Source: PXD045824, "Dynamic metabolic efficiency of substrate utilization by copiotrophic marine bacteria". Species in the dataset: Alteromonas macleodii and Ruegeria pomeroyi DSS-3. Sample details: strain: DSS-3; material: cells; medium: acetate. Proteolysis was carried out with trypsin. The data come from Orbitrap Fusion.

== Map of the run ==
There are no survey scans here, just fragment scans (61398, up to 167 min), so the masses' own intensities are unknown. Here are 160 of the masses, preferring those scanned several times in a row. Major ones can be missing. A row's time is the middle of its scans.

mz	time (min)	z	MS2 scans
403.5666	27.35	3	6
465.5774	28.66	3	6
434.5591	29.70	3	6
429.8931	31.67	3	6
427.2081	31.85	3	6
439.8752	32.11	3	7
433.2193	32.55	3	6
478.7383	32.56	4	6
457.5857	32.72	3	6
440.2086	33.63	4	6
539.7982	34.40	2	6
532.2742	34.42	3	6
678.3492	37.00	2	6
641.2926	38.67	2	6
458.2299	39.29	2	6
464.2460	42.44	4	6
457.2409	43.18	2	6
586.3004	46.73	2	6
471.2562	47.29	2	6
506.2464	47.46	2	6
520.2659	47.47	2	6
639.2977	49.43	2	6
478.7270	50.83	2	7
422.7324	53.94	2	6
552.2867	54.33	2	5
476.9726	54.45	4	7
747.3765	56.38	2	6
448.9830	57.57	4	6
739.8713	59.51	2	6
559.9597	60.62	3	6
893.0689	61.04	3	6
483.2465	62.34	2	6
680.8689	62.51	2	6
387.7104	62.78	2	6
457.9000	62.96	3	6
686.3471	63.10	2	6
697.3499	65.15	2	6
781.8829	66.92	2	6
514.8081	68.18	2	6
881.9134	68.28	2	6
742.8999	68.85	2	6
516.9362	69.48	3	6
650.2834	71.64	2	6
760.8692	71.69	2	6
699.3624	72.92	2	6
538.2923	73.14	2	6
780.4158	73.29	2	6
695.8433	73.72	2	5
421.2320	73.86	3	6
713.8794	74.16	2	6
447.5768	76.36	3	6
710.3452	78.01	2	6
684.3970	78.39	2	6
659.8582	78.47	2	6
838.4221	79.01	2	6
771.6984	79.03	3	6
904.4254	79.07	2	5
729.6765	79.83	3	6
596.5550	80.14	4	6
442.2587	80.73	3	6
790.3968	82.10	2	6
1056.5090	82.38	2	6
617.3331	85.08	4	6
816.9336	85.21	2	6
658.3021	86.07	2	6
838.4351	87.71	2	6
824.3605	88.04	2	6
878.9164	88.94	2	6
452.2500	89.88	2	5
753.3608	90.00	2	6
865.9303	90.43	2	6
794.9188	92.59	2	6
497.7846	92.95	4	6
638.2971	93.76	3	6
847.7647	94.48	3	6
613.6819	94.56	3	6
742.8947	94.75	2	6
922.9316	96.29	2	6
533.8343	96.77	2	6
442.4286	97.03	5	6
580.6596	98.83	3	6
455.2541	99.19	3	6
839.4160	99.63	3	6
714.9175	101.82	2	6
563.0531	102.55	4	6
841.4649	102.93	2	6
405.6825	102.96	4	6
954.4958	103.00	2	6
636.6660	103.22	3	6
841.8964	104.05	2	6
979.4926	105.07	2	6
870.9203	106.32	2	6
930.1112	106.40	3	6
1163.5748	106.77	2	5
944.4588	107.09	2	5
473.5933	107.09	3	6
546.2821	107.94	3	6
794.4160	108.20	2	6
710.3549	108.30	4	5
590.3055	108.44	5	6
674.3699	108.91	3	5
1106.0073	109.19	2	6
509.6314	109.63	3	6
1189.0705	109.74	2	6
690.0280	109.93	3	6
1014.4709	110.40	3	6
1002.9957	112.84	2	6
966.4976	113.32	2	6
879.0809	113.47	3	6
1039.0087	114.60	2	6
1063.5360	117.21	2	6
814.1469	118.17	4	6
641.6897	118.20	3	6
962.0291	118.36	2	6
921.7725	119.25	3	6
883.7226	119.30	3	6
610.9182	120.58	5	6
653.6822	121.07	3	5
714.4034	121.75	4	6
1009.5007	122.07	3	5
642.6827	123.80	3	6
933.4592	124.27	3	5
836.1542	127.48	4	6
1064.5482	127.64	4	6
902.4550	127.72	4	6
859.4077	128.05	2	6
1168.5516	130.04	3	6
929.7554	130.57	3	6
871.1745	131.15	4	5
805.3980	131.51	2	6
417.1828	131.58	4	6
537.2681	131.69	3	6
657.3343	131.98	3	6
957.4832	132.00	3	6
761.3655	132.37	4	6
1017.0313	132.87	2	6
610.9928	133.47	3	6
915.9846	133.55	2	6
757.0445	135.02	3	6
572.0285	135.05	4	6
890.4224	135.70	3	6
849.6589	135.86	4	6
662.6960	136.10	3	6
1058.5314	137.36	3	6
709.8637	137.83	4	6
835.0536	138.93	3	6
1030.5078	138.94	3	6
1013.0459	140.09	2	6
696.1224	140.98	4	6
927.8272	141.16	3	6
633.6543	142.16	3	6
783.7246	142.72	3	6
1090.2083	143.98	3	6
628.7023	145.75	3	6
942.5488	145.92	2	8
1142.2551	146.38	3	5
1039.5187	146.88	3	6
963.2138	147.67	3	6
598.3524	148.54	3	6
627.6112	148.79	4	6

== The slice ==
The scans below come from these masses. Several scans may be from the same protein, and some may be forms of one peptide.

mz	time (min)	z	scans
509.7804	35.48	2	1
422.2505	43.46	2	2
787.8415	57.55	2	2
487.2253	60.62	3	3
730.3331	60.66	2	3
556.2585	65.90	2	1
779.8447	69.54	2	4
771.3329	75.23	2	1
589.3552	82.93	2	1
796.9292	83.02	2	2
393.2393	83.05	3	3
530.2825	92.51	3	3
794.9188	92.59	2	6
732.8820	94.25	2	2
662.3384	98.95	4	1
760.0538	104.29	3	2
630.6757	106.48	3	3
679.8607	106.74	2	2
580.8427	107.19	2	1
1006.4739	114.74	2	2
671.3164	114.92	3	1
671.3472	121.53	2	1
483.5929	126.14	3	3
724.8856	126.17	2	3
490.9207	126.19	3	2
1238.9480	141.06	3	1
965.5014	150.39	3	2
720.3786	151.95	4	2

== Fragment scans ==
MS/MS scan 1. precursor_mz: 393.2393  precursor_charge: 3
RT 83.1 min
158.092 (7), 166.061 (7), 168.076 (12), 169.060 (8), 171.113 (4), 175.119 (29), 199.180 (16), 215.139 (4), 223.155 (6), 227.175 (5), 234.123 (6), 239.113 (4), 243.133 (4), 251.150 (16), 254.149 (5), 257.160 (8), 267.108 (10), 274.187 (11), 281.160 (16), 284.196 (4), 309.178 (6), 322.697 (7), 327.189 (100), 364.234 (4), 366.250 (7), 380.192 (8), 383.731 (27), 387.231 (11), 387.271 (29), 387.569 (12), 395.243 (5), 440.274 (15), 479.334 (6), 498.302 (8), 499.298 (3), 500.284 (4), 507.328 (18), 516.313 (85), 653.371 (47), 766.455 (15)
Assigned peaks: 327.189 = y_5++ | 516.313 = y_4 | 653.371 = y_5 | 175.119 = y_1 | 387.271 = y_3 | 383.731 = y_6++ | 507.328 = b_5-H2O | 251.150 = LH internal | 281.160 = b_3-H2O | 199.180 = LL-CO internal | 766.455 = y_6 | 440.274 = y_7++ | 387.569 = p-H2O+++ M+1 | 168.076 = b_2-H2O | 274.187 = y_2 | 387.231 = p-H2O+++ | 267.108 = HE internal | 257.160 = y_2-NH3 | 380.192 = LHE internal | 169.060 = b_2-NH3 | 498.302 = y_4-H2O | 158.092 = a_2 | 322.697 = b_6-H2O++ | 223.155 = LH-CO internal | 227.175 = LL internal | 364.234 = LLH internal | 239.113 = HE-CO internal | 215.139 = EI-CO internal | 171.113 = GL internal | 284.196 = GLL internal | 243.133 = EI internal
Proposed sequence: QGLLLHEIVR (confidence 99%)

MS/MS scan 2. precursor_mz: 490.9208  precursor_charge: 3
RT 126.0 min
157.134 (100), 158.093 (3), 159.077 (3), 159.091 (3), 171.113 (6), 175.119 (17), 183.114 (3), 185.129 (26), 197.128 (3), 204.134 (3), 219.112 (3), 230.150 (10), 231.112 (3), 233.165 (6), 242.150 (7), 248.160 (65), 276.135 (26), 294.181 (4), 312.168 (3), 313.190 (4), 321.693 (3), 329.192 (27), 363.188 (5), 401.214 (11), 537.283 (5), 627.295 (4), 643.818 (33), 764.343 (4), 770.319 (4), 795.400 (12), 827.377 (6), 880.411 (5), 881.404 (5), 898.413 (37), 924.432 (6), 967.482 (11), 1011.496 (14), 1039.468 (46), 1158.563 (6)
Assigned peaks: 157.134 = a_2 | 248.160 = y_2 | 898.413 = y_8 | 643.818 = y_12++ | 185.129 = b_2 | 276.135 = GAF internal | 1011.496 = y_9 | 230.150 = y_2-H2O | 242.150 = b_3 | 827.377 = y_7 | 171.113 = LG internal | 1158.563 = y_10 | 363.188 = y_3 | 627.295 = y_5 | 313.190 = b_4 | 219.112 = AF internal
Proposed sequence: ALGAFLAEAIEDTK, carrying a sodium ion in place of a proton (+21.982 Da) at an undetermined site (confidence 90%)

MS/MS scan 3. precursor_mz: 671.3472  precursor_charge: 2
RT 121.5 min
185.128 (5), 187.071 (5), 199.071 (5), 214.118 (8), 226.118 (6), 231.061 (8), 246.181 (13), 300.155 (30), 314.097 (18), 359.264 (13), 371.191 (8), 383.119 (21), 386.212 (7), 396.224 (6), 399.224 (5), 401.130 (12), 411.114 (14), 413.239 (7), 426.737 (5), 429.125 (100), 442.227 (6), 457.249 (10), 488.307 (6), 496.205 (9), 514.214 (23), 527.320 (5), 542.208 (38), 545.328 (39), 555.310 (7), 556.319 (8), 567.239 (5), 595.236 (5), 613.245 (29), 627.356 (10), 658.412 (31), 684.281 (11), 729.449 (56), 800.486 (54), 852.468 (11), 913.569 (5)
Assigned peaks: 429.125 = b_4 | 729.449 = y_7 | 800.486 = y_8 | 545.328 = y_5 | 542.208 = b_5 | 658.412 = y_6 | 300.155 = DLA internal | 613.245 = b_6 | 514.214 = a_5 | 314.097 = b_3 | 411.114 = b_4-H2O | 359.264 = y_3 | 246.181 = y_2 | 401.130 = a_4 | 684.281 = b_7 | 371.191 = DLAA internal | 231.061 = DD internal | 413.239 = LGEL internal | 488.307 = y_4 | 185.128 = LA internal | 399.224 = GELV internal | 199.071 = b_2 | 527.320 = y_5-H2O | 913.569 = y_9 | 595.236 = b_6-H2O | 187.071 = GE internal
Proposed sequence: [-17.0265]-QSDDLAALGELVK (confidence 99%)
Likely interfering peptide: AAALSILAEMTSPQAVAPNR (3+), giving 214.118 = b_3 | 386.212 = y_3 | 457.249 = y_4 | 556.319 = y_5 | 627.356 = y_6 | 852.468 = y_8

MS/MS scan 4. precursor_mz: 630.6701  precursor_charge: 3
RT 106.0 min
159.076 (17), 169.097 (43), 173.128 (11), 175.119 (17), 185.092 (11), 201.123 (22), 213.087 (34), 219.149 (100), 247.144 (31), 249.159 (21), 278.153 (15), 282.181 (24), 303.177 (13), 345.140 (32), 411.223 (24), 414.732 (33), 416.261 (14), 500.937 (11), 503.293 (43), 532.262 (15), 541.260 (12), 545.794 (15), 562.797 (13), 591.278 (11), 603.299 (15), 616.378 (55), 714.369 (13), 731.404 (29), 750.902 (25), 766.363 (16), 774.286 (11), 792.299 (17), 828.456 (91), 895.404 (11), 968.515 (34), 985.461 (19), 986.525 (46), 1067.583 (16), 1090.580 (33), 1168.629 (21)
Assigned peaks: 219.149 = a_2 | 828.456 = y_8 | 616.378 = y_6 | 986.525 = y_10 | 503.293 = y_5 | 968.515 = y_10-H2O | 213.087 = PD internal | 414.732 = y_8++ | 345.140 = SAAD internal | 247.144 = b_2 | 731.404 = y_7 | 201.123 = TV internal | 1168.629 = y_12-H2O | 175.119 = y_1 | 159.076 = SA internal | 1067.583 = y_11-H2O | 416.261 = y_4 | 303.177 = y_3 | 591.278 = b_6 | 185.092 = PD-CO internal | 173.128 = TV-CO internal
Proposed sequence: FVSAADITVGTPDISLAGR (confidence 99%)

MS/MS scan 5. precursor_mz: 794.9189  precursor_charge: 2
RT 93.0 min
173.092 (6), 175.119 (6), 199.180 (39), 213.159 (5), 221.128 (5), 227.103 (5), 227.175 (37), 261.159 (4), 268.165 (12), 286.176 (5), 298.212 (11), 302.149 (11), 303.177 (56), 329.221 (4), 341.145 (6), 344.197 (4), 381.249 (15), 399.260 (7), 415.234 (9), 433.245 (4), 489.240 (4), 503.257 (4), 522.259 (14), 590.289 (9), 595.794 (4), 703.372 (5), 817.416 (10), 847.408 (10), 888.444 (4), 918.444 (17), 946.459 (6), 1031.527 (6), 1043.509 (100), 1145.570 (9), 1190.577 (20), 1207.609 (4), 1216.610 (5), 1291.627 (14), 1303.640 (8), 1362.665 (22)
Assigned peaks: 1043.509 = y_9 | 303.177 = y_2 | 199.180 = a_2 | 227.175 = b_2 | 1362.665 = y_12 | 1190.577 = y_10 | 381.249 = b_4-H2O | 522.259 = y_9++ | 1291.627 = y_11 | 268.165 = IAT-H2O internal | 298.212 = b_3 | 817.416 = y_7 | 590.289 = y_5 | 399.260 = b_4 | 946.459 = y_8 | 175.119 = y_1 | 341.145 = PEN internal | 173.092 = AT internal | 286.176 = IAT internal | 227.103 = PE internal | 703.372 = y_6 | 433.245 = IATF internal | 595.794 = y_10++ | 489.240 = y_4
Proposed sequence: IIATFPENLTADQR (confidence 99%)

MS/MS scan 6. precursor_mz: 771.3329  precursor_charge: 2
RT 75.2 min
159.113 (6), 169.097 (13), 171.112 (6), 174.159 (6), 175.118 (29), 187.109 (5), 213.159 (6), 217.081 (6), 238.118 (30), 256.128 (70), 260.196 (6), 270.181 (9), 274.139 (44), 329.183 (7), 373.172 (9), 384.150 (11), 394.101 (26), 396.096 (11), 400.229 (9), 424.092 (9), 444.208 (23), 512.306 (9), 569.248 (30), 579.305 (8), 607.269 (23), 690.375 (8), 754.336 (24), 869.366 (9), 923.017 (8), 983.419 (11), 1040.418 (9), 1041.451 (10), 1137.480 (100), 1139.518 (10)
Assigned peaks: 1137.480 = y_10 | 256.128 = b_3-H2O | 274.139 = b_3 | 569.248 = y_10++ | 754.336 = y_6 | 444.208 = y_4 | 607.269 = y_5 | 169.097 = b_2-H2O | 384.150 = PGND internal | 983.419 = y_8 | 869.366 = y_7 | 373.172 = y_3 | 1040.418 = y_9 | 159.113 = a_2 | 187.109 = b_2
Proposed sequence: VSSMPGNDFYAN[-17.0265]EK (confidence 75%)

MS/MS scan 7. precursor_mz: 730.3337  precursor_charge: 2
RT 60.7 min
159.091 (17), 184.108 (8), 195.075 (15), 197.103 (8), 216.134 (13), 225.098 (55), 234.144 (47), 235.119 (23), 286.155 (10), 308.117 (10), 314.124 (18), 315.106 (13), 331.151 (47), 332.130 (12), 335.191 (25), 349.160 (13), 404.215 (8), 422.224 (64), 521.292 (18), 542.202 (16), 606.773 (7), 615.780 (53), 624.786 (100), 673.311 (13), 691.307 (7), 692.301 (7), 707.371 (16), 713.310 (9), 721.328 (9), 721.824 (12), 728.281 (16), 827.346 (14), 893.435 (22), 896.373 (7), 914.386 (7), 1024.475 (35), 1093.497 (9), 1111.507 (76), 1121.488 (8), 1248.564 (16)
Assigned peaks: 624.786 = y_11++ | 1111.507 = y_10 | 422.224 = y_4 | 225.098 = HS internal | 615.780 = y_11-H2O++ | 331.151 = b_3-H2O | 234.144 = y_2 | 1024.475 = y_9 | 335.191 = y_3 | 235.119 = PH internal | 893.435 = y_8 | 521.292 = y_5 | 159.091 = imm. W | 707.371 = y_6 | 1248.564 = y_11 | 195.075 = b_2-NH3 | 216.134 = y_2-H2O | 673.311 = y_12++ | 349.160 = b_3 | 721.824 = p-NH3++ | 286.155 = WV internal | 721.328 = p-H2O++ | 1093.497 = y_10-H2O | 197.103 = HS-CO internal | 184.108 = a_2 | 404.215 = y_4-H2O
Proposed sequence: NPHSMGEWVSTSK (confidence 99%)

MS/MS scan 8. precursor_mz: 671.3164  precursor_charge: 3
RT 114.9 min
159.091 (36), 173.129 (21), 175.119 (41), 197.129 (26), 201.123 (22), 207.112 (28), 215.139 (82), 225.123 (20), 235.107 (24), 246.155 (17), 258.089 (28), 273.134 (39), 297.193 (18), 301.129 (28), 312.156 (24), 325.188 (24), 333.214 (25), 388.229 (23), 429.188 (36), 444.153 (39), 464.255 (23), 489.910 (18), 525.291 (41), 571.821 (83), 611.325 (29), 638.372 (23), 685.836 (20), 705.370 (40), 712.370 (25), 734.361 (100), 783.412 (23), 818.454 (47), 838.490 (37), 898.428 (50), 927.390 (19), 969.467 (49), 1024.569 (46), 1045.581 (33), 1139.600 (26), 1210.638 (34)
Assigned peaks: 898.428 = y_8 | 969.467 = y_9 | 273.134 = a_2 | 159.091 = imm. W | 429.188 = b_3 | 611.325 = y_5 | 301.129 = b_2 | 712.370 = y_6 | 333.214 = y_3 | 464.255 = y_4 | 783.412 = y_7 | 927.390 = b_8-NH3
Proposed sequence: NWQLDEGTVADATFMSVK (confidence 99%)

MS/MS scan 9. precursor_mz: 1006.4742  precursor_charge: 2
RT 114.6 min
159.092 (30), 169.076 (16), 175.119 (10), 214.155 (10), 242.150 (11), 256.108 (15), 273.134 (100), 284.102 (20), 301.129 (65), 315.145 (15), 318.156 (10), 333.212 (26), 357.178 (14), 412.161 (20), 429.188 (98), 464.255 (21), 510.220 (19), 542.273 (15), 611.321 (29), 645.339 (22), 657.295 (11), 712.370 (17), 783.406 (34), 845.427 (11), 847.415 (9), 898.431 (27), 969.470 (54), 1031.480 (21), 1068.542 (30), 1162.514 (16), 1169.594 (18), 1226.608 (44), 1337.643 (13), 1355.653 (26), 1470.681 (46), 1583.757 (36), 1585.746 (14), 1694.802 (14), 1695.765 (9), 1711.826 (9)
Same neutral mass as scan 8, at another charge and at about the same time. Recurring here: scan 8's b_3, y_3, y_4, y_5, y_6, y_7, y_8 and y_9.
Assigned peaks: 273.134 = a_2 | 429.188 = b_3 | 301.129 = b_2 | 969.470 = y_9 | 1470.681 = y_14 | 1226.608 = y_12 | 1583.757 = y_15 | 783.406 = y_7 | 159.092 = imm. W | 1068.542 = y_10 | 611.321 = y_5 | 898.431 = y_8 | 1355.653 = y_13 | 333.212 = y_3 | 464.255 = y_4 | 284.102 = b_2-NH3 | 412.161 = b_3-NH3 | 1169.594 = y_11 | 712.370 = y_6 | 315.145 = WQ internal | 542.273 = b_4 | 1694.802 = y_16-NH3 | 357.178 = QLD internal | 1337.643 = y_13-H2O | 242.150 = QL internal | 657.295 = b_5 | 214.155 = QL-CO internal | 847.415 = y_16-H2O++ | 1711.826 = y_16
Proposed sequence: NWQLDEGTVADATFMSVK (confidence 99%)

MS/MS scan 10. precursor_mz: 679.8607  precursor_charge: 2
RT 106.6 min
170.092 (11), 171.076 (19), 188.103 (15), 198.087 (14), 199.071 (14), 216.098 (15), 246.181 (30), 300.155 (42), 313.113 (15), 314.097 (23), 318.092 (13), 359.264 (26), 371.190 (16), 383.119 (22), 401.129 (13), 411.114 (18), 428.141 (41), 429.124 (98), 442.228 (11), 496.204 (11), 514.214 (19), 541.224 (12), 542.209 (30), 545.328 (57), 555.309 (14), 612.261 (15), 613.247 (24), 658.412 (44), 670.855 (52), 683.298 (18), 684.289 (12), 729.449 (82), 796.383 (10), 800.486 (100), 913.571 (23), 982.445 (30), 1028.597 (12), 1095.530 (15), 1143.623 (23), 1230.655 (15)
Compared with scan 3, this peptide measures about 17.03 Da heavier. Shared peaks include that scan's y_2, y_3, y_5, y_6, y_7, y_8 and y_9. Shifted by that mass: that scan's b_2 to 216.098.
Assigned peaks: 800.486 = y_8 | 429.124 = b_4-NH3 | 729.449 = y_7 | 545.328 = y_5 | 670.855 = p-H2O++ | 658.412 = y_6 | 300.155 = DLA internal | 428.141 = b_4-H2O | 982.445 = b_10-H2O | 246.181 = y_2 | 542.209 = b_5-NH3 | 359.264 = y_3 | 613.247 = b_6-NH3 | 913.571 = y_9 | 1143.623 = y_11 | 314.097 = b_3-NH3 | 683.298 = b_7-H2O | 371.190 = DLAA internal | 313.113 = b_3-H2O | 1095.530 = b_11-H2O | 188.103 = a_2 | 1230.655 = y_12 | 216.098 = b_2 | 612.261 = b_6-H2O | 199.071 = b_2-NH3 | 198.087 = b_2-H2O | 318.092 = SDD internal | 1028.597 = y_10 | 541.224 = b_5-H2O | 796.383 = b_8-H2O
Proposed sequence: QSDDLAALGELVK (confidence 99%)

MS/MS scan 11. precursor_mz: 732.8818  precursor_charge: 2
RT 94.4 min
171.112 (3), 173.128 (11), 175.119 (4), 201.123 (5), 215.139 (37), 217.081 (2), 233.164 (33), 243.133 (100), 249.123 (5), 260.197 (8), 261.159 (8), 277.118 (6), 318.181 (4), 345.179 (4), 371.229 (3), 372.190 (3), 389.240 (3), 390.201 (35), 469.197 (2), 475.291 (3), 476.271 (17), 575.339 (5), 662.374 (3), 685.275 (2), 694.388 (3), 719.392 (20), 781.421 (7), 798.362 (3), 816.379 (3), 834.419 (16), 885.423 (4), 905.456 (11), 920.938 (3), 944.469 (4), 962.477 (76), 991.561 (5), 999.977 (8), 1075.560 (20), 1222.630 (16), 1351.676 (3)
Assigned peaks: 243.133 = b_2 | 962.477 = y_10 | 215.139 = a_2 | 390.201 = b_3 | 233.164 = FI-CO internal | 1075.560 = y_11 | 719.392 = y_7 | 476.271 = y_4 | 834.419 = y_8 | 1222.630 = y_12 | 905.456 = y_9 | 260.197 = y_2 | 261.159 = FI internal | 277.118 = EF internal | 575.339 = y_5 | 249.123 = EF-CO internal | 944.469 = y_10-H2O | 318.181 = FIG internal | 372.190 = b_3-H2O | 389.240 = y_3 | 371.229 = y_3-H2O | 171.112 = IG internal | 662.374 = y_6 | 1351.676 = y_13 | 217.081 = SE internal
Proposed sequence: IEFIGADGSVSELK (confidence 99%)

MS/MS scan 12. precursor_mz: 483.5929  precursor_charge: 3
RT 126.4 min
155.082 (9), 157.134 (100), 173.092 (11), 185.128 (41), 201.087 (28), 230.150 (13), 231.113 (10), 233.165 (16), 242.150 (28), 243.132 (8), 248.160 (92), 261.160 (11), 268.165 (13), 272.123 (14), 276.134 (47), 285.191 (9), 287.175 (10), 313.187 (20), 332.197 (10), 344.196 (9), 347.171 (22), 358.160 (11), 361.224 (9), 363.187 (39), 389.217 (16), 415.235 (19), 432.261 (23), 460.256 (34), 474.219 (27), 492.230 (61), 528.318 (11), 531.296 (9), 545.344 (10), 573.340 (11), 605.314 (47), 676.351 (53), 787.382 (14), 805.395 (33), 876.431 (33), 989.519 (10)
Compared with scan 2, the neutral mass is about 21.98 Da lighter. Recurring here: scan 2's b_2, b_3, b_4, y_2 and y_3. Moved by the same mass: scan 2's y_5 to 605.314, y_7 to 805.395, y_8 to 876.431, y_9 to 989.519.
Assigned peaks: 157.134 = a_2 | 248.160 = y_2 | 492.230 = y_4 | 676.351 = y_6 | 276.134 = GAF internal | 605.314 = y_5 | 185.128 = b_2 | 363.187 = y_3 | 460.256 = b_5 | 876.431 = y_8 | 805.395 = y_7 | 201.087 = AE internal | 242.150 = b_3 | 474.219 = y_4-H2O | 432.261 = a_5 | 313.187 = b_4 | 233.165 = FL-CO internal | 389.217 = LGAF internal | 787.382 = y_7-H2O | 272.123 = AEA internal | 230.150 = y_2-H2O | 261.160 = FL internal | 173.092 = y_3-H2O++ | 358.160 = IED internal | 573.340 = b_6 | 545.344 = a_6 | 989.519 = y_9 | 332.197 = AFL internal | 285.191 = a_4 | 243.132 = IE internal
Proposed sequence: ALGAFLAEAIEDTK (confidence 99%)

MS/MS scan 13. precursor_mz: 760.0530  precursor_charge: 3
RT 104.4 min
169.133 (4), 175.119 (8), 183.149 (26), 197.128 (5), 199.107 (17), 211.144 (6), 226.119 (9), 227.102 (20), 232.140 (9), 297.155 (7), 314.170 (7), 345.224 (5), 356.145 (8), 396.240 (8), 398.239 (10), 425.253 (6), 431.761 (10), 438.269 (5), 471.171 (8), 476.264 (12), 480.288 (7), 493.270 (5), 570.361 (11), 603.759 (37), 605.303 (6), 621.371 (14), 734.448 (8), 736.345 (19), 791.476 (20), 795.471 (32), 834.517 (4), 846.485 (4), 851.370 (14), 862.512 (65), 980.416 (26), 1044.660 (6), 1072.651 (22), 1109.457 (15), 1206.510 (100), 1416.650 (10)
Assigned peaks: 1206.510 = y_10 | 862.512 = b_9 | 603.759 = y_10++ | 183.149 = PI-CO internal | 980.416 = y_8 | 1072.651 = b_11 | 791.476 = b_8 | 227.102 = PE internal | 736.345 = y_6 | 199.107 = PE-CO internal | 1109.457 = y_9 | 851.370 = y_7 | 621.371 = b_6 | 476.264 = y_4 | 431.761 = b_9++ | 1416.650 = y_12 | 226.119 = PQ internal | 232.140 = y_2 | 396.240 = b_8++ | 356.145 = PEE internal | 471.171 = PEED internal | 734.448 = b_7 | 175.119 = y_1 | 480.288 = b_10++ | 297.155 = PQA internal | 605.303 = y_5 | 211.144 = PI internal | 1044.660 = a_11 | 425.253 = b_4 | 197.128 = PV internal | 345.224 = y_3 | 438.269 = PVIGA internal | 169.133 = PV-CO internal | 834.517 = a_9
Proposed sequence: KPQAPVIGAPIPEEDMEMLGR (confidence 99%)

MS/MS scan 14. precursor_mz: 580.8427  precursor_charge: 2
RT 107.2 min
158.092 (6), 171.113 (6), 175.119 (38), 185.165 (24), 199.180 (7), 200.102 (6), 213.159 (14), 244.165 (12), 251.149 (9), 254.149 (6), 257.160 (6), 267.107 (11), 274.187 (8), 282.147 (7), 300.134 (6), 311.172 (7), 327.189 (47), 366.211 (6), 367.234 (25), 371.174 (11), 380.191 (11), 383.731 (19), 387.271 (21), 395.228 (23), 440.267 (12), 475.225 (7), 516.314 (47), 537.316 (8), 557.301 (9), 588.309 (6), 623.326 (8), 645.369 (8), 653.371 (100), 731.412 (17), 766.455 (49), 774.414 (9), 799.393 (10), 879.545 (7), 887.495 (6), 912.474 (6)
Relative to scan 1, the neutral mass is about 17.03 Da lighter. Recurring here: scan 1's y_1, y_2, y_3, y_4, y_5, y_5++, y_6 and y_6++.
Assigned peaks: 653.371 = y_5 | 766.455 = y_6 | 327.189 = y_5++ | 516.314 = y_4 | 175.119 = y_1 | 367.234 = a_4 | 185.165 = IV-CO internal | 395.228 = b_4 | 387.271 = y_3 | 383.731 = y_6++ | 213.159 = IV internal | 380.191 = LHE internal | 267.107 = HE internal | 774.414 = b_7 | 251.149 = LH internal | 274.187 = y_2 | 645.369 = b_6 | 879.545 = y_7 | 282.147 = b_3 | 254.149 = a_3 | 171.113 = GL internal | 158.092 = y_1-NH3 | 887.495 = b_8 | 257.160 = y_2-NH3
Proposed sequence: [-17.0265]-QGLLLHEIVR (confidence 99%)
Likely interfering peptide: ARELEEAILELGENR (3+), giving 475.225 = y_4 | 588.309 = y_5 | 799.393 = b_7 | 912.474 = b_8

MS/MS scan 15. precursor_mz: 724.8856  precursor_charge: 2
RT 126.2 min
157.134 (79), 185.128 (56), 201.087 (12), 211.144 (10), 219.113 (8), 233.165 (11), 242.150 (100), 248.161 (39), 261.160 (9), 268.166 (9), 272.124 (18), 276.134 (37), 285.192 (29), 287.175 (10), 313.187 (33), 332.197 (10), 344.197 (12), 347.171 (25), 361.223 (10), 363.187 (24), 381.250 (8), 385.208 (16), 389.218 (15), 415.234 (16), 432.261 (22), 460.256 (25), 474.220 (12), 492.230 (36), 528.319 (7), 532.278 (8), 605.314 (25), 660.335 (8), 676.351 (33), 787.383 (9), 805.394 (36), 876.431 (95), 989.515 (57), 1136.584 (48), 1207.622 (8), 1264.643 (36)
The same neutral mass as scan 12, in a different charge state and at about the same time. Shared peaks include scan 12's y_2, y_3, y_4, y_5, y_6, y_7, y_8 and y_9.
Assigned peaks: 242.150 = b_3 | 876.431 = y_8 | 157.134 = a_2 | 989.515 = y_9 | 185.128 = b_2 | 1136.584 = y_10 | 248.161 = y_2 | 276.134 = GAF internal | 1264.643 = y_12 | 492.230 = y_4 | 805.394 = y_7 | 313.187 = b_4 | 676.351 = y_6 | 285.192 = a_4 | 460.256 = b_5 | 605.314 = y_5 | 363.187 = y_3 | 432.261 = a_5 | 272.124 = AEA internal | 385.208 = LAEA internal | 389.218 = LGAF internal | 201.087 = AE internal | 474.220 = y_4-H2O | 233.165 = FL-CO internal | 332.197 = AFL internal | 261.160 = FL internal | 787.383 = y_7-H2O | 219.113 = AF internal | 1207.622 = y_11
Proposed sequence: ALGAFLAEAIEDTK (confidence 99%)

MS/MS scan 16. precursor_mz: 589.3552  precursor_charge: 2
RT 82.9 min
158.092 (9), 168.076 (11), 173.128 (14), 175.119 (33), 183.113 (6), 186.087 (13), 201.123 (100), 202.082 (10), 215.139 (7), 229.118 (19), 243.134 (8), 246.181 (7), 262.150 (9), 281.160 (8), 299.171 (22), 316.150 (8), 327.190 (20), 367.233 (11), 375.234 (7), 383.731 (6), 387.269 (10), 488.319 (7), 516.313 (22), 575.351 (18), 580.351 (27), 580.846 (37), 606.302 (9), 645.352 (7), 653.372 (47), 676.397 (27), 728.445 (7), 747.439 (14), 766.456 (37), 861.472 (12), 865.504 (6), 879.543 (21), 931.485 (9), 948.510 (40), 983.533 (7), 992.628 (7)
Same neutral mass as scan 1, at another charge and at about the same time. Shared peaks include that scan's y_1, y_3, y_4, y_5, y_5++, y_6 and y_6++.
Assigned peaks: 653.372 = y_5 | 766.456 = y_6 | 580.846 = p-NH3++ | 175.119 = y_1 | 580.351 = p-H2O++ | 516.313 = y_4 | 299.171 = b_3 | 879.543 = y_7 | 327.190 = y_5++ | 186.087 = b_2 | 168.076 = b_2-H2O | 387.269 = y_3 | 158.092 = a_2 | 281.160 = b_3-H2O | 243.134 = EI internal | 215.139 = EI-CO internal | 992.628 = y_8 | 383.731 = y_6++
Proposed sequence: QGLLLHEIVR (confidence 99%)
Likely interfering peptide: DISNATSLLSR (2+), giving 229.118 = b_2 | 262.150 = y_2 | 316.150 = b_3 | 375.234 = y_3 | 488.319 = y_4 | 575.351 = y_5 | 676.397 = y_6 | 747.439 = y_7 | 861.472 = y_8 | 948.510 = y_9

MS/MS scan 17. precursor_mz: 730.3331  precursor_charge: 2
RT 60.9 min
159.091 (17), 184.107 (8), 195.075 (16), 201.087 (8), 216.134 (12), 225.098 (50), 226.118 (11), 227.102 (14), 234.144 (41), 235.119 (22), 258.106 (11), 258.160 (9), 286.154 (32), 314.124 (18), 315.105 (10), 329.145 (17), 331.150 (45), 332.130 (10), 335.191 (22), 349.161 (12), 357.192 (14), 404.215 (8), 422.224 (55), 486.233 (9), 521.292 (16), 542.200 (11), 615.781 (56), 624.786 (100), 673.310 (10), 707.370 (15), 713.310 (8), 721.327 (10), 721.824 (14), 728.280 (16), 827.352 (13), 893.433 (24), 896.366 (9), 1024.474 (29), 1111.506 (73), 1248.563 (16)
Same precursor as scan 7 and at about the same time. Shared peaks include scan 7's y_5, y_6, y_8, y_9, y_10, y_11, y_11++ and y_12++.
Assigned peaks: 624.786 = y_11++ | 1111.506 = y_10 | 615.781 = y_11-H2O++ | 422.224 = y_4 | 225.098 = HS internal | 331.150 = b_3-H2O | 234.144 = y_2 | 286.154 = WV internal | 1024.474 = y_9 | 893.433 = y_8 | 235.119 = PH internal | 335.191 = y_3 | 159.091 = imm. W | 521.292 = y_5 | 195.075 = b_2-NH3 | 1248.563 = y_11 | 707.370 = y_6 | 721.824 = p-NH3++ | 349.161 = b_3 | 216.134 = y_2-H2O | 332.130 = b_3-NH3 | 721.327 = p-H2O++ | 673.310 = y_12++ | 258.160 = WV-CO internal | 184.107 = a_2 | 404.215 = y_4-H2O
Proposed sequence: NPHSMGEWVSTSK (confidence 99%)

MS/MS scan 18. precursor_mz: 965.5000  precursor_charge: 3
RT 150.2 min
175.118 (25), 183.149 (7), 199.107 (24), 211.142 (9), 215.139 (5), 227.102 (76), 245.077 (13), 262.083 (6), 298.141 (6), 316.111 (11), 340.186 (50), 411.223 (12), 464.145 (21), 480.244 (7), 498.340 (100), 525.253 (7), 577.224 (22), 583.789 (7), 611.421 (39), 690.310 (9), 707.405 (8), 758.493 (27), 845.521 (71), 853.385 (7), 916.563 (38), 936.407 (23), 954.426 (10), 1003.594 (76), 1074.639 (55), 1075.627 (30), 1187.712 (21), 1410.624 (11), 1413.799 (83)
Assigned peaks: 498.340 = y_4 | 1413.799 = y_13 | 227.102 = PE internal | 1003.594 = y_9 | 845.521 = y_7 | 1074.639 = y_10 | 340.186 = PEL internal | 611.421 = y_5 | 916.563 = y_8 | 758.493 = y_6 | 175.118 = y_1 | 199.107 = PE-CO internal | 936.407 = b_8-H2O | 577.224 = b_5 | 1187.712 = y_11 | 464.145 = b_4 | 245.077 = DE internal | 411.223 = APEL internal | 1410.624 = b_12 | 316.111 = DEA internal | 954.426 = b_8 | 690.310 = b_6 | 211.142 = LP internal | 707.405 = y_13++ | 853.385 = b_7 | 183.149 = LP-CO internal | 298.141 = EAP internal | 262.083 = b_2 | 215.139 = TI internal
Proposed sequence: M[+15.9949]NSDILYTIVDEAPELASASFLPIIR (confidence 99%)

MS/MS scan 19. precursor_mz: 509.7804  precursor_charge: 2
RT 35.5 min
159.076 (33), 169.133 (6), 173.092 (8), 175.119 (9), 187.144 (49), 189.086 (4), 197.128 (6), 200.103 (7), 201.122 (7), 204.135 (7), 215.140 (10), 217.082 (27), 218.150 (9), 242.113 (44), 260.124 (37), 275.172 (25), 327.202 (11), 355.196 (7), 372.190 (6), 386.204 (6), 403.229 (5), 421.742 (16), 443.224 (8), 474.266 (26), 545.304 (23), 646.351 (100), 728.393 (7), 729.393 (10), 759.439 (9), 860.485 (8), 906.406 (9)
Assigned peaks: 646.351 = y_7 | 187.144 = TI-CO internal | 242.113 = b_3-H2O | 260.124 = b_3 | 159.076 = b_2 | 474.266 = y_5 | 275.172 = y_3 | 421.742 = y_9-H2O++ | 215.140 = TI internal | 759.439 = y_8 | 860.485 = y_9 | 173.092 = AT internal | 200.103 = AQ internal | 204.135 = y_2 | 355.196 = b_4-H2O | 372.190 = TAAQ internal | 386.204 = y_4-NH3 | 197.128 = TI-H2O internal | 403.229 = y_4
Proposed sequence: SATITAAQAGK (confidence 99%)

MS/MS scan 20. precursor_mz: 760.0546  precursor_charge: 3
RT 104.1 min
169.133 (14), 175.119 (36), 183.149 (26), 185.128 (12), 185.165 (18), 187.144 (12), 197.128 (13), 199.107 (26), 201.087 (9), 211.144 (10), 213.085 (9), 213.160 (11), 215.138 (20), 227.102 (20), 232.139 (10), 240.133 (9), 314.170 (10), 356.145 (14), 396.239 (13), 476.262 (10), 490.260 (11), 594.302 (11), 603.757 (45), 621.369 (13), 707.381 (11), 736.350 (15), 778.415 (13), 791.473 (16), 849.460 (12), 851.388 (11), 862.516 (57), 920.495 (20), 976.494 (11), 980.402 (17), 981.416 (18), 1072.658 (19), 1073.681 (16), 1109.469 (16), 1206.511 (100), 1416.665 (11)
The same precursor as scan 13 and at about the same time. Shared peaks include that scan's y_4, y_6, y_7, y_8, y_9, y_10, y_10++ and y_12.
Assigned peaks: 1206.511 = y_10 | 862.516 = b_9 | 603.757 = y_10++ | 175.119 = y_1 | 199.107 = PE-CO internal | 183.149 = PI-CO internal | 227.102 = PE internal | 1072.658 = b_11 | 185.165 = VI-CO internal | 980.402 = y_8 | 791.473 = b_8 | 1109.469 = y_9 | 736.350 = y_6 | 169.133 = PV-CO internal | 356.145 = PEE internal | 197.128 = PV internal | 621.369 = b_6 | 396.239 = b_8++ | 213.160 = VI internal | 1416.665 = y_12 | 851.388 = y_7 | 211.144 = PI internal | 476.262 = y_4 | 232.139 = y_2
Proposed sequence: KPQAPVIGAPIPEEDMEMLGR (confidence 99%)

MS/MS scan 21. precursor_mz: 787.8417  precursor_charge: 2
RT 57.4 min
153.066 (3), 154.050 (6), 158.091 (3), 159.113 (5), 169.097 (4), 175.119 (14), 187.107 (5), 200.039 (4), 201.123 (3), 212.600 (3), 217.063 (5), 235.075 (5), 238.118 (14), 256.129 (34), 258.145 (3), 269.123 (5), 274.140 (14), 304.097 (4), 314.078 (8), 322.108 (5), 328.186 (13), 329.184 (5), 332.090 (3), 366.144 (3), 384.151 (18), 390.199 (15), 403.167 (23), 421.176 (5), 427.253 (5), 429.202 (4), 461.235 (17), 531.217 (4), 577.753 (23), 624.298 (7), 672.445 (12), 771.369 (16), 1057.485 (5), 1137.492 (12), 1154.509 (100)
Assigned peaks: 1154.509 = y_10 | 256.129 = b_3-H2O | 403.167 = b_4-H2O | 577.753 = y_10++ | 384.151 = PGND internal | 461.235 = y_4 | 771.369 = y_6 | 390.199 = y_3 | 274.140 = b_3 | 1137.492 = y_10-NH3 | 624.298 = y_5 | 217.063 = SM[+15.9949]-H2O internal | 421.176 = b_4 | 235.075 = SM[+15.9949] internal | 187.107 = b_2 | 269.123 = PGN internal | 159.113 = a_2 | 322.108 = SSM[+15.9949] internal | 531.217 = PGNDF internal | 169.097 = b_2-H2O | 304.097 = SSM[+15.9949]-H2O internal | 258.145 = y_2-H2O
Proposed sequence: VSSM[+15.9949]PGNDFYANEK (confidence 99%)

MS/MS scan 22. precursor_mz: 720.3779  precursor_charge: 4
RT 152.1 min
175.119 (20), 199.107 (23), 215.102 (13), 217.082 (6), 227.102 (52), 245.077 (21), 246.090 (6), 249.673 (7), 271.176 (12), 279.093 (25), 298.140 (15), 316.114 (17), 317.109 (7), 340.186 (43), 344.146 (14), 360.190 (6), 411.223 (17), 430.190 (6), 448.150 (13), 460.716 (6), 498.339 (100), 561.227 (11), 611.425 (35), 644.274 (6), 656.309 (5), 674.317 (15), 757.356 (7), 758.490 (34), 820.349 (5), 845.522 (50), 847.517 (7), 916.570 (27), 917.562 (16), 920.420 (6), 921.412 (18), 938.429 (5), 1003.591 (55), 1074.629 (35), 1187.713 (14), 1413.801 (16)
Relative to scan 18, the neutral mass is about 16.00 Da lighter. Shared peaks include that scan's y_4, y_5, y_6, y_7, y_9, y_10, y_11 and y_13. Shifted by that mass: that scan's b_2 to 246.090, b_4 to 448.150, b_5 to 561.227, b_6 to 674.317, b_8 to 938.429.
Assigned peaks: 498.339 = y_4 | 1003.591 = y_9 | 227.102 = PE internal | 845.522 = y_7 | 340.186 = PEL internal | 611.425 = y_5 | 1074.629 = y_10 | 758.490 = y_6 | 199.107 = PE-CO internal | 245.077 = DE internal | 175.119 = y_1 | 316.114 = DEA internal | 411.223 = APEL internal | 1413.801 = y_13 | 674.317 = b_6 | 298.140 = EAP internal | 344.146 = VDE internal | 1187.713 = y_11 | 215.102 = VD internal | 448.150 = b_4 | 271.176 = y_2-NH3 | 561.227 = b_5 | 249.673 = y_4++ | 317.109 = NSD internal | 920.420 = b_8-H2O | 246.090 = b_2 | 430.190 = NSDI internal | 217.082 = DE-CO internal | 938.429 = b_8 | 820.349 = b_7-NH3 | 656.309 = b_6-H2O
Proposed sequence: MNSDILYTIVDEAPELASASFLPIIR (confidence 99%)

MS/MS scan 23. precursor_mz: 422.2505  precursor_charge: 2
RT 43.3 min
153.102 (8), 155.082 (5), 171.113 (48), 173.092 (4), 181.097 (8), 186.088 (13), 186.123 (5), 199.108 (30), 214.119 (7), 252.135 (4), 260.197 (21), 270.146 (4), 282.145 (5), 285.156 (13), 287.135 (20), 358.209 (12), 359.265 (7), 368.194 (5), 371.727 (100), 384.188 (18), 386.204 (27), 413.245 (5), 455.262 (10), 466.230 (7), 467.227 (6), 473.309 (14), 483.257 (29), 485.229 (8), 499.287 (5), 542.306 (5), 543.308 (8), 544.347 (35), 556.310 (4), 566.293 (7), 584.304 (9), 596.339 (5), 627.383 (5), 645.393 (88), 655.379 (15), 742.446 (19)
Assigned peaks: 371.727 = y_7++ | 645.393 = y_6 | 171.113 = a_2 | 544.347 = y_5 | 199.108 = b_2 | 483.257 = PTANV internal | 386.204 = TANV internal | 260.197 = y_2 | 287.135 = TAN internal | 742.446 = y_7 | 384.188 = PTAN internal | 473.309 = y_4 | 186.088 = AN internal | 285.156 = ANV internal | 584.304 = b_6 | 181.097 = b_2-H2O | 359.265 = y_3 | 566.293 = b_6-H2O | 214.119 = NV internal | 467.227 = b_5-H2O | 627.383 = y_6-H2O | 186.123 = NV-CO internal | 596.339 = PTANVI internal | 282.145 = b_3-H2O | 413.245 = p-H2O++ | 155.082 = TA-H2O internal | 252.135 = PTA-H2O internal | 556.310 = a_6 | 173.092 = TA internal | 270.146 = PTA internal
Proposed sequence: TPTANVIK (confidence 99%)

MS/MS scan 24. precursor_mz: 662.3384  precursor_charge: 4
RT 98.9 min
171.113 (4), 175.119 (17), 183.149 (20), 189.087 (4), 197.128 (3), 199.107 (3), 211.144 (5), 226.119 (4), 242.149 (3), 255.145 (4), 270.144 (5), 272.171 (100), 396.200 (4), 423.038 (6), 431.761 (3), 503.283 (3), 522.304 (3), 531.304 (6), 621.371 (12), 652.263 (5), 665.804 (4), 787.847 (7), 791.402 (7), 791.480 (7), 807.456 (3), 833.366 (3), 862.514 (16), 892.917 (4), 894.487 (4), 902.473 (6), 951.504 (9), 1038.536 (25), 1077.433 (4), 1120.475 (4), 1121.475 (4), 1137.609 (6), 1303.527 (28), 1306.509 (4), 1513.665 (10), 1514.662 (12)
Compared with scan 20, the neutral mass is about 368.18 Da heavier. Shared peaks include that scan's b_6, b_8, b_9 and y_1. Moved by the same mass, divided by the ion's charge: that scan's y_10++ to 787.847 (y_13++ here).
Assigned peaks: 272.171 = y_2 | 183.149 = PI-CO internal | 175.119 = y_1 | 862.514 = b_9 | 621.371 = b_6 | 787.847 = y_13++ | 791.480 = b_8 | 211.144 = PI internal | 892.917 = y_15++ | 226.119 = PQ internal | 171.113 = IG internal | 255.145 = y_2-NH3 | 242.149 = IGA internal | 431.761 = b_9++ | 522.304 = b_5 | 197.128 = PV internal
Proposed sequence: KPQAPVIGAPIPEEDMEMLGRDPR (confidence 90%)

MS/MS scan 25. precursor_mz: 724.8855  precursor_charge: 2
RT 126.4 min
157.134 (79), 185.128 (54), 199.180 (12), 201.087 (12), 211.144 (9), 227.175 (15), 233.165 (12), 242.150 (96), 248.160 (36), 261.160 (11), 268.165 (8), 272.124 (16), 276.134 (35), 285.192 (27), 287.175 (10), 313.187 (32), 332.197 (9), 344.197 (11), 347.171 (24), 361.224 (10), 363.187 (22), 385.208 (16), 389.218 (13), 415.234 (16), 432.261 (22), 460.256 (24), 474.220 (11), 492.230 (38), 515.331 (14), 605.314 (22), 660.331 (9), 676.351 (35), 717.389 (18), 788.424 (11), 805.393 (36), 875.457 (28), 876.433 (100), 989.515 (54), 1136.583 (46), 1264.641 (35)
Same precursor as scan 15 and at about the same time. Shared peaks include that scan's y_4, y_5, y_6, y_7, y_8, y_9, y_10 and y_12.
Assigned peaks: 876.433 = y_8 | 242.150 = b_3 | 157.134 = a_2 | 185.128 = b_2 | 989.515 = y_9 | 1136.583 = y_10 | 492.230 = y_4 | 248.160 = y_2 | 805.393 = y_7 | 676.351 = y_6 | 276.134 = GAF internal | 1264.641 = y_12 | 313.187 = b_4 | 285.192 = a_4 | 460.256 = b_5 | 432.261 = a_5 | 605.314 = y_5 | 363.187 = y_3 | 272.124 = AEA internal | 385.208 = LAEA internal | 389.218 = LGAF internal | 201.087 = AE internal | 233.165 = FL-CO internal | 474.220 = y_4-H2O | 261.160 = FL internal | 332.197 = AFL internal
Proposed sequence: ALGAFLAEAIEDTK (confidence 99%)

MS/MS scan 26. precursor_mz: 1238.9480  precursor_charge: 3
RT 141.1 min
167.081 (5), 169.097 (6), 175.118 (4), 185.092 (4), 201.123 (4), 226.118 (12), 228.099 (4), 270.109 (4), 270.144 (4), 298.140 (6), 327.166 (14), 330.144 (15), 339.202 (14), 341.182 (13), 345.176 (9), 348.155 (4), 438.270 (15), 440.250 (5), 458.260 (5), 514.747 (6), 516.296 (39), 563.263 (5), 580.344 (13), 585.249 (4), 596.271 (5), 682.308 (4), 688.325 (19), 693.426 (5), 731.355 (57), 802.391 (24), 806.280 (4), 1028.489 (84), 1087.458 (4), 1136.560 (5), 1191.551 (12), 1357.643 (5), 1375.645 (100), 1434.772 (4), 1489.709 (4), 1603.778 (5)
Assigned peaks: 1375.645 = y_13 | 1028.489 = y_10 | 731.355 = y_7 | 802.391 = y_8 | 688.325 = y_13++ | 330.144 = PSY-H2O internal | 438.270 = VPQL internal | 339.202 = PQL internal | 580.344 = PQLVAA internal | 341.182 = b_4-H2O | 1191.551 = y_11 | 226.118 = PQ internal | 345.176 = SASV internal | 169.097 = AP internal | 514.747 = y_10++ | 298.140 = PEA internal | 458.260 = b_5 | 167.081 = PS-H2O internal | 440.250 = b_5-H2O | 563.263 = y_5 | 185.092 = PS internal | 585.249 = PATDAE internal | 348.155 = PSY internal | 270.144 = PAT internal | 201.123 = b_2
Proposed sequence: ISASVPQLVAAIEELQNQGYDIPSYPEAPATDAEK (confidence 90%)

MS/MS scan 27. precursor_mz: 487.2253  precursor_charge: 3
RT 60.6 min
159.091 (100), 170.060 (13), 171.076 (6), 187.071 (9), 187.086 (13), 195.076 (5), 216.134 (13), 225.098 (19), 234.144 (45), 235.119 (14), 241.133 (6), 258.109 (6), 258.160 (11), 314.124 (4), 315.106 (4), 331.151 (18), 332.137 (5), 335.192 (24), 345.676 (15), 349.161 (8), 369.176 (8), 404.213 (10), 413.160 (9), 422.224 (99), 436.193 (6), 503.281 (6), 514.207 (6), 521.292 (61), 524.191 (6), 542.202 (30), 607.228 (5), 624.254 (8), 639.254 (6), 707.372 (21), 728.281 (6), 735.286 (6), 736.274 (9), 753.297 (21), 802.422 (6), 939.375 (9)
The same neutral mass as scan 7, in a different charge state and at about the same time. The peaks in common include that scan's b_3, y_2, y_3, y_4, y_5 and y_6.
Assigned peaks: 159.091 = imm. W | 422.224 = y_4 | 521.292 = y_5 | 234.144 = y_2 | 335.192 = y_3 | 753.297 = b_7 | 707.372 = y_6 | 225.098 = HS internal | 331.151 = b_3-H2O | 345.676 = y_6-NH3++ | 235.119 = PH internal | 216.134 = y_2-H2O | 404.213 = y_4-H2O | 939.375 = b_8 | 413.160 = HSMG internal | 736.274 = b_7-NH3 | 187.071 = GE internal | 624.254 = b_6 | 349.161 = b_3 | 436.193 = b_4 | 735.286 = b_7-H2O | 639.254 = PHSMGE internal | 503.281 = y_5-H2O | 607.228 = b_6-NH3 | 195.076 = b_2-NH3 | 332.137 = b_3-NH3
Proposed sequence: NPHSMGEWVSTSK (confidence 99%)

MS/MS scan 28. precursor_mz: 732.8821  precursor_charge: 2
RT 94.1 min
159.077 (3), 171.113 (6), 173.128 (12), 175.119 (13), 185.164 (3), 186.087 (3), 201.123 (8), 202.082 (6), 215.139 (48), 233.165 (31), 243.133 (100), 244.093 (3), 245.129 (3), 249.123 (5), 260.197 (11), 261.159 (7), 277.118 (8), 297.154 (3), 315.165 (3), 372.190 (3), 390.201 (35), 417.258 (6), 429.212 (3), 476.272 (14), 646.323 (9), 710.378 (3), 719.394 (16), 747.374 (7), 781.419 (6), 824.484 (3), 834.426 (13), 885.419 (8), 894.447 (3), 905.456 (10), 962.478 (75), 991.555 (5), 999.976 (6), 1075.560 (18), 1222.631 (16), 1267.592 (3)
The same precursor as scan 11 and at about the same time. Recurring here: that scan's y_2, y_4, y_7, y_8, y_9, y_10, y_11 and y_12.
Assigned peaks: 243.133 = b_2 | 962.478 = y_10 | 215.139 = a_2 | 390.201 = b_3 | 233.165 = FI-CO internal | 1075.560 = y_11 | 1222.631 = y_12 | 719.394 = y_7 | 476.272 = y_4 | 834.426 = y_8 | 260.197 = y_2 | 905.456 = y_9 | 277.118 = EF internal | 261.159 = FI internal | 171.113 = IG internal | 249.123 = EF-CO internal | 372.190 = b_3-H2O | 244.093 = GAD internal
Proposed sequence: IEFIGADGSVSELK (confidence 99%)

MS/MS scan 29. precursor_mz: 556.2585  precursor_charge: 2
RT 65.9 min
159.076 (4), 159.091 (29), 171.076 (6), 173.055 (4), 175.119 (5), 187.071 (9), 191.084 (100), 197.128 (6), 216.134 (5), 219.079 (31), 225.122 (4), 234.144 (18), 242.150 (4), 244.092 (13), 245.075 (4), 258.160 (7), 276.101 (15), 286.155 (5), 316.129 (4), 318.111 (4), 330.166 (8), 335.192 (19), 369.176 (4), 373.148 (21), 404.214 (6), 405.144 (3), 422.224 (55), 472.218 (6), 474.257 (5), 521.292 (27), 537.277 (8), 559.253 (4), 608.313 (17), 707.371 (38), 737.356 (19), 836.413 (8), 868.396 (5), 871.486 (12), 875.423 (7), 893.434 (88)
Relative to scan 17, the neutral mass is about 348.15 Da lighter. Shared peaks include scan 17's y_2, y_3, y_4, y_5, y_6 and y_8.
Assigned peaks: 191.084 = a_2 | 893.434 = y_8 | 422.224 = y_4 | 707.371 = y_6 | 219.079 = b_2 | 159.091 = imm. W | 521.292 = y_5 | 373.148 = GEW internal | 335.192 = y_3 | 234.144 = y_2 | 276.101 = b_3 | 187.071 = GE internal | 836.413 = y_7 | 258.160 = WV-CO internal | 875.423 = y_8-H2O | 404.214 = y_4-H2O | 472.218 = GEWV internal | 286.155 = WV internal | 216.134 = y_2-H2O | 159.076 = GE-CO internal | 318.111 = MGE internal | 316.129 = EW internal | 405.144 = b_4
Proposed sequence: SMGEWVSTSK (confidence 99%)

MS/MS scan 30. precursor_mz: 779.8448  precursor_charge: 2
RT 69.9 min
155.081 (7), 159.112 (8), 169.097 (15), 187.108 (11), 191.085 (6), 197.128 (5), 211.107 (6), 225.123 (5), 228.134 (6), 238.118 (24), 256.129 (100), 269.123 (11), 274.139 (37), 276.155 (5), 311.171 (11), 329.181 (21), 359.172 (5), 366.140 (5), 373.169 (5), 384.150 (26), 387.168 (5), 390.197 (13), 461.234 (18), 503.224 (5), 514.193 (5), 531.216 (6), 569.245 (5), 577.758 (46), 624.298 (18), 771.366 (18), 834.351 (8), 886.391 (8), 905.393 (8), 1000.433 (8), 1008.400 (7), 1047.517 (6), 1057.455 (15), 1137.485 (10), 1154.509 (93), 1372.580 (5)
Against scan 21, this peptide measures about 15.99 Da lighter. Shared peaks include that scan's b_2, b_3, y_3, y_4, y_5, y_6, y_10 and y_10++.
Assigned peaks: 256.129 = b_3-H2O | 1154.509 = y_10 | 577.758 = y_10++ | 274.139 = b_3 | 384.150 = PGND internal | 771.366 = y_6 | 461.234 = y_4 | 624.298 = y_5 | 169.097 = b_2-H2O | 1057.455 = y_9 | 390.197 = y_3 | 269.123 = PGN internal | 187.108 = b_2 | 1137.485 = y_10-NH3 | 886.391 = y_7 | 159.112 = a_2 | 1000.433 = y_8 | 155.081 = PG internal | 531.216 = PGNDF internal | 569.245 = y_10-NH3++ | 373.169 = y_3-NH3 | 387.168 = b_4-H2O | 276.155 = y_2 | 1372.580 = y_12
Proposed sequence: VSSMPGNDFYANEK (confidence 99%)

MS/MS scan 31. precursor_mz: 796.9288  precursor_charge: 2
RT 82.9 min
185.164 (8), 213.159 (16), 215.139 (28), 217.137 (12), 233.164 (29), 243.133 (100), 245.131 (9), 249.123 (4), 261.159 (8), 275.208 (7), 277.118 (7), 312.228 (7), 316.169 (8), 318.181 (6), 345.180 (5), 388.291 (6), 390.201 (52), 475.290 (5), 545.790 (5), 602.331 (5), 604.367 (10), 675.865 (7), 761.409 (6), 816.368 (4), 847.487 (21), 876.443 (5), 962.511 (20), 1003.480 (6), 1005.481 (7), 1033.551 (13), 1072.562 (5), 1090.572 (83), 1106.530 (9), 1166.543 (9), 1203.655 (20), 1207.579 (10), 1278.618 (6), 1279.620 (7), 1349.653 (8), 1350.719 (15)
Relative to scan 28, this peptide measures about 128.09 Da heavier. Recurring here: that scan's b_2 and b_3. Moved by the same mass: scan 28's y_2 to 388.291 (y_3 here), y_4 to 604.367 (y_5 here), y_7 to 847.487 (y_8 here), y_8 to 962.511 (y_9 here), y_9 to 1033.551 (y_10 here).
Assigned peaks: 243.133 = b_2 | 1090.572 = y_11 | 390.201 = b_3 | 233.164 = FI-CO internal | 215.139 = a_2 | 847.487 = y_8 | 1203.655 = y_12 | 962.511 = y_9 | 1350.719 = y_13 | 1033.551 = y_10 | 604.367 = y_5 | 261.159 = FI internal | 675.865 = y_13++ | 275.208 = y_2 | 277.118 = EF internal | 388.291 = y_3 | 318.181 = FIG internal | 545.790 = y_11++ | 602.331 = y_12++ | 1072.562 = y_11-H2O | 249.123 = EF-CO internal
Proposed sequence: IEFIGADGSVSELKK (confidence 99%)
Likely interfering peptide: VLVIYNQEASGIER (2+), giving 213.159 = b_2 | 312.228 = b_3 | 1003.480 = y_9 | 1166.543 = y_10 | 1279.620 = y_11

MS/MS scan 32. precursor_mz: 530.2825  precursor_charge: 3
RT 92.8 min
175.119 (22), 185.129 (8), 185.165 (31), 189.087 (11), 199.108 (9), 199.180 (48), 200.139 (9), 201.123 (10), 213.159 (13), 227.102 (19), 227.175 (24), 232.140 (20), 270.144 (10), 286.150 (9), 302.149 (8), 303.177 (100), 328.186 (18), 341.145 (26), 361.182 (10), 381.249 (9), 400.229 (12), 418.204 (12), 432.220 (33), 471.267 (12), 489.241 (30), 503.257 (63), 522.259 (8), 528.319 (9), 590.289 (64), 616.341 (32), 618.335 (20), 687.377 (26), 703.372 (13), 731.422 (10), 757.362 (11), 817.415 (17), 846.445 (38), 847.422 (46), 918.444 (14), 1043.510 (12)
Same neutral mass as scan 5, at another charge and at about the same time. Shared peaks include that scan's y_1, y_2, y_4, y_5, y_6, y_7, y_9 and y_9++.
Assigned peaks: 303.177 = y_2 | 590.289 = y_5 | 199.180 = a_2 | 489.241 = y_4 | 341.145 = PEN internal | 227.175 = b_2 | 175.119 = y_1 | 227.102 = PE internal | 817.415 = y_7 | 703.372 = y_6 | 1043.510 = y_9 | 418.204 = y_3 | 528.319 = b_5-H2O | 286.150 = y_2-NH3 | 381.249 = b_4-H2O | 199.108 = PE-CO internal | 522.259 = y_9++ | 185.129 = IA internal
Proposed sequence: IIATFPENLTADQR (confidence 99%)

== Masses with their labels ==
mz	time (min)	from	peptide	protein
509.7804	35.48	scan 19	SATITAAQAGK	icd
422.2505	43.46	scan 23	TPTANVIK	icd
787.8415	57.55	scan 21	VSSM[+15.9949]PGNDFYANEK	icd
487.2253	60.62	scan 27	NPHSMGEWVSTSK	icd
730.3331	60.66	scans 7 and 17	NPHSMGEWVSTSK	icd
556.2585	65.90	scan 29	SMGEWVSTSK	icd
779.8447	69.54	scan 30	VSSMPGNDFYANEK	icd
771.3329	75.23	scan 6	VSSMPGNDFYAN[-17.0265]EK (uncertain)	icd, if the peptide is right
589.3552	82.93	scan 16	QGLLLHEIVR	Phospholipid/glycerol acyltransferase domain-containing protein (Q5LVI5)
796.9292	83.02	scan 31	IEFIGADGSVSELKK	icd
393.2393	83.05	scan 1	QGLLLHEIVR	Phospholipid/glycerol acyltransferase domain-containing protein (Q5LVI5)
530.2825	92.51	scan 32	IIATFPENLTADQR	icd
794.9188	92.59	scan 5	IIATFPENLTADQR	icd
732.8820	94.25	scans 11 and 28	IEFIGADGSVSELK	icd
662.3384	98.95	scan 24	KPQAPVIGAPIPEEDMEMLGRDPR	Phospholipid/glycerol acyltransferase domain-containing protein (Q5LVI5)
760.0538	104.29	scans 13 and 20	KPQAPVIGAPIPEEDMEMLGR	Phospholipid/glycerol acyltransferase domain-containing protein (Q5LVI5)
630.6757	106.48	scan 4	FVSAADITVGTPDISLAGR	icd
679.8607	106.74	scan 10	QSDDLAALGELVK	icd
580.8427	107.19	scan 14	[-17.0265]-QGLLLHEIVR	Phospholipid/glycerol acyltransferase domain-containing protein (Q5LVI5)
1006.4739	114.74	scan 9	NWQLDEGTVADATFMSVK	icd
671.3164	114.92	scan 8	NWQLDEGTVADATFMSVK	icd
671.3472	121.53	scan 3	[-17.0265]-QSDDLAALGELVK	icd
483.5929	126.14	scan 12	ALGAFLAEAIEDTK	icd
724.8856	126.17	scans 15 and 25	ALGAFLAEAIEDTK	icd
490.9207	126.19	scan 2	ALGAFLAEAIEDTK and a sodium ion in place of a proton (+21.982 Da), position not fixed by the fragments	icd
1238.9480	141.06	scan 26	ISASVPQLVAAIEELQNQGYDIPSYPEAPATDAEK	icd
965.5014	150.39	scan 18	M[+15.9949]NSDILYTIVDEAPELASASFLPIIR	icd
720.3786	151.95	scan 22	MNSDILYTIVDEAPELASASFLPIIR	icd

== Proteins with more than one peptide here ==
- Scans 1, 13, 14, 16, 20 and 24: 3 peptides of Phospholipid/glycerol acyltransferase domain-containing protein (SPO0716, Q5LVI5). These scans cover residues 244-253 and 257-280 of its 295 residues.
- Scans 2, 3, 4, 5, 7, 8, 9, 10, 11, 12, 15, 17, 18, 19, 21, 22, 23, 25, 26, 27, 28, 29, 30, 31 and 32: 14 peptides of Isocitrate dehydrogenase [NADP] (icd, Q5LKR6). These scans cover residues 5-30, 32-85, 89-123, 161-173, 176-200 and 203-249 of its 737 residues. Scan 6 may belong here too.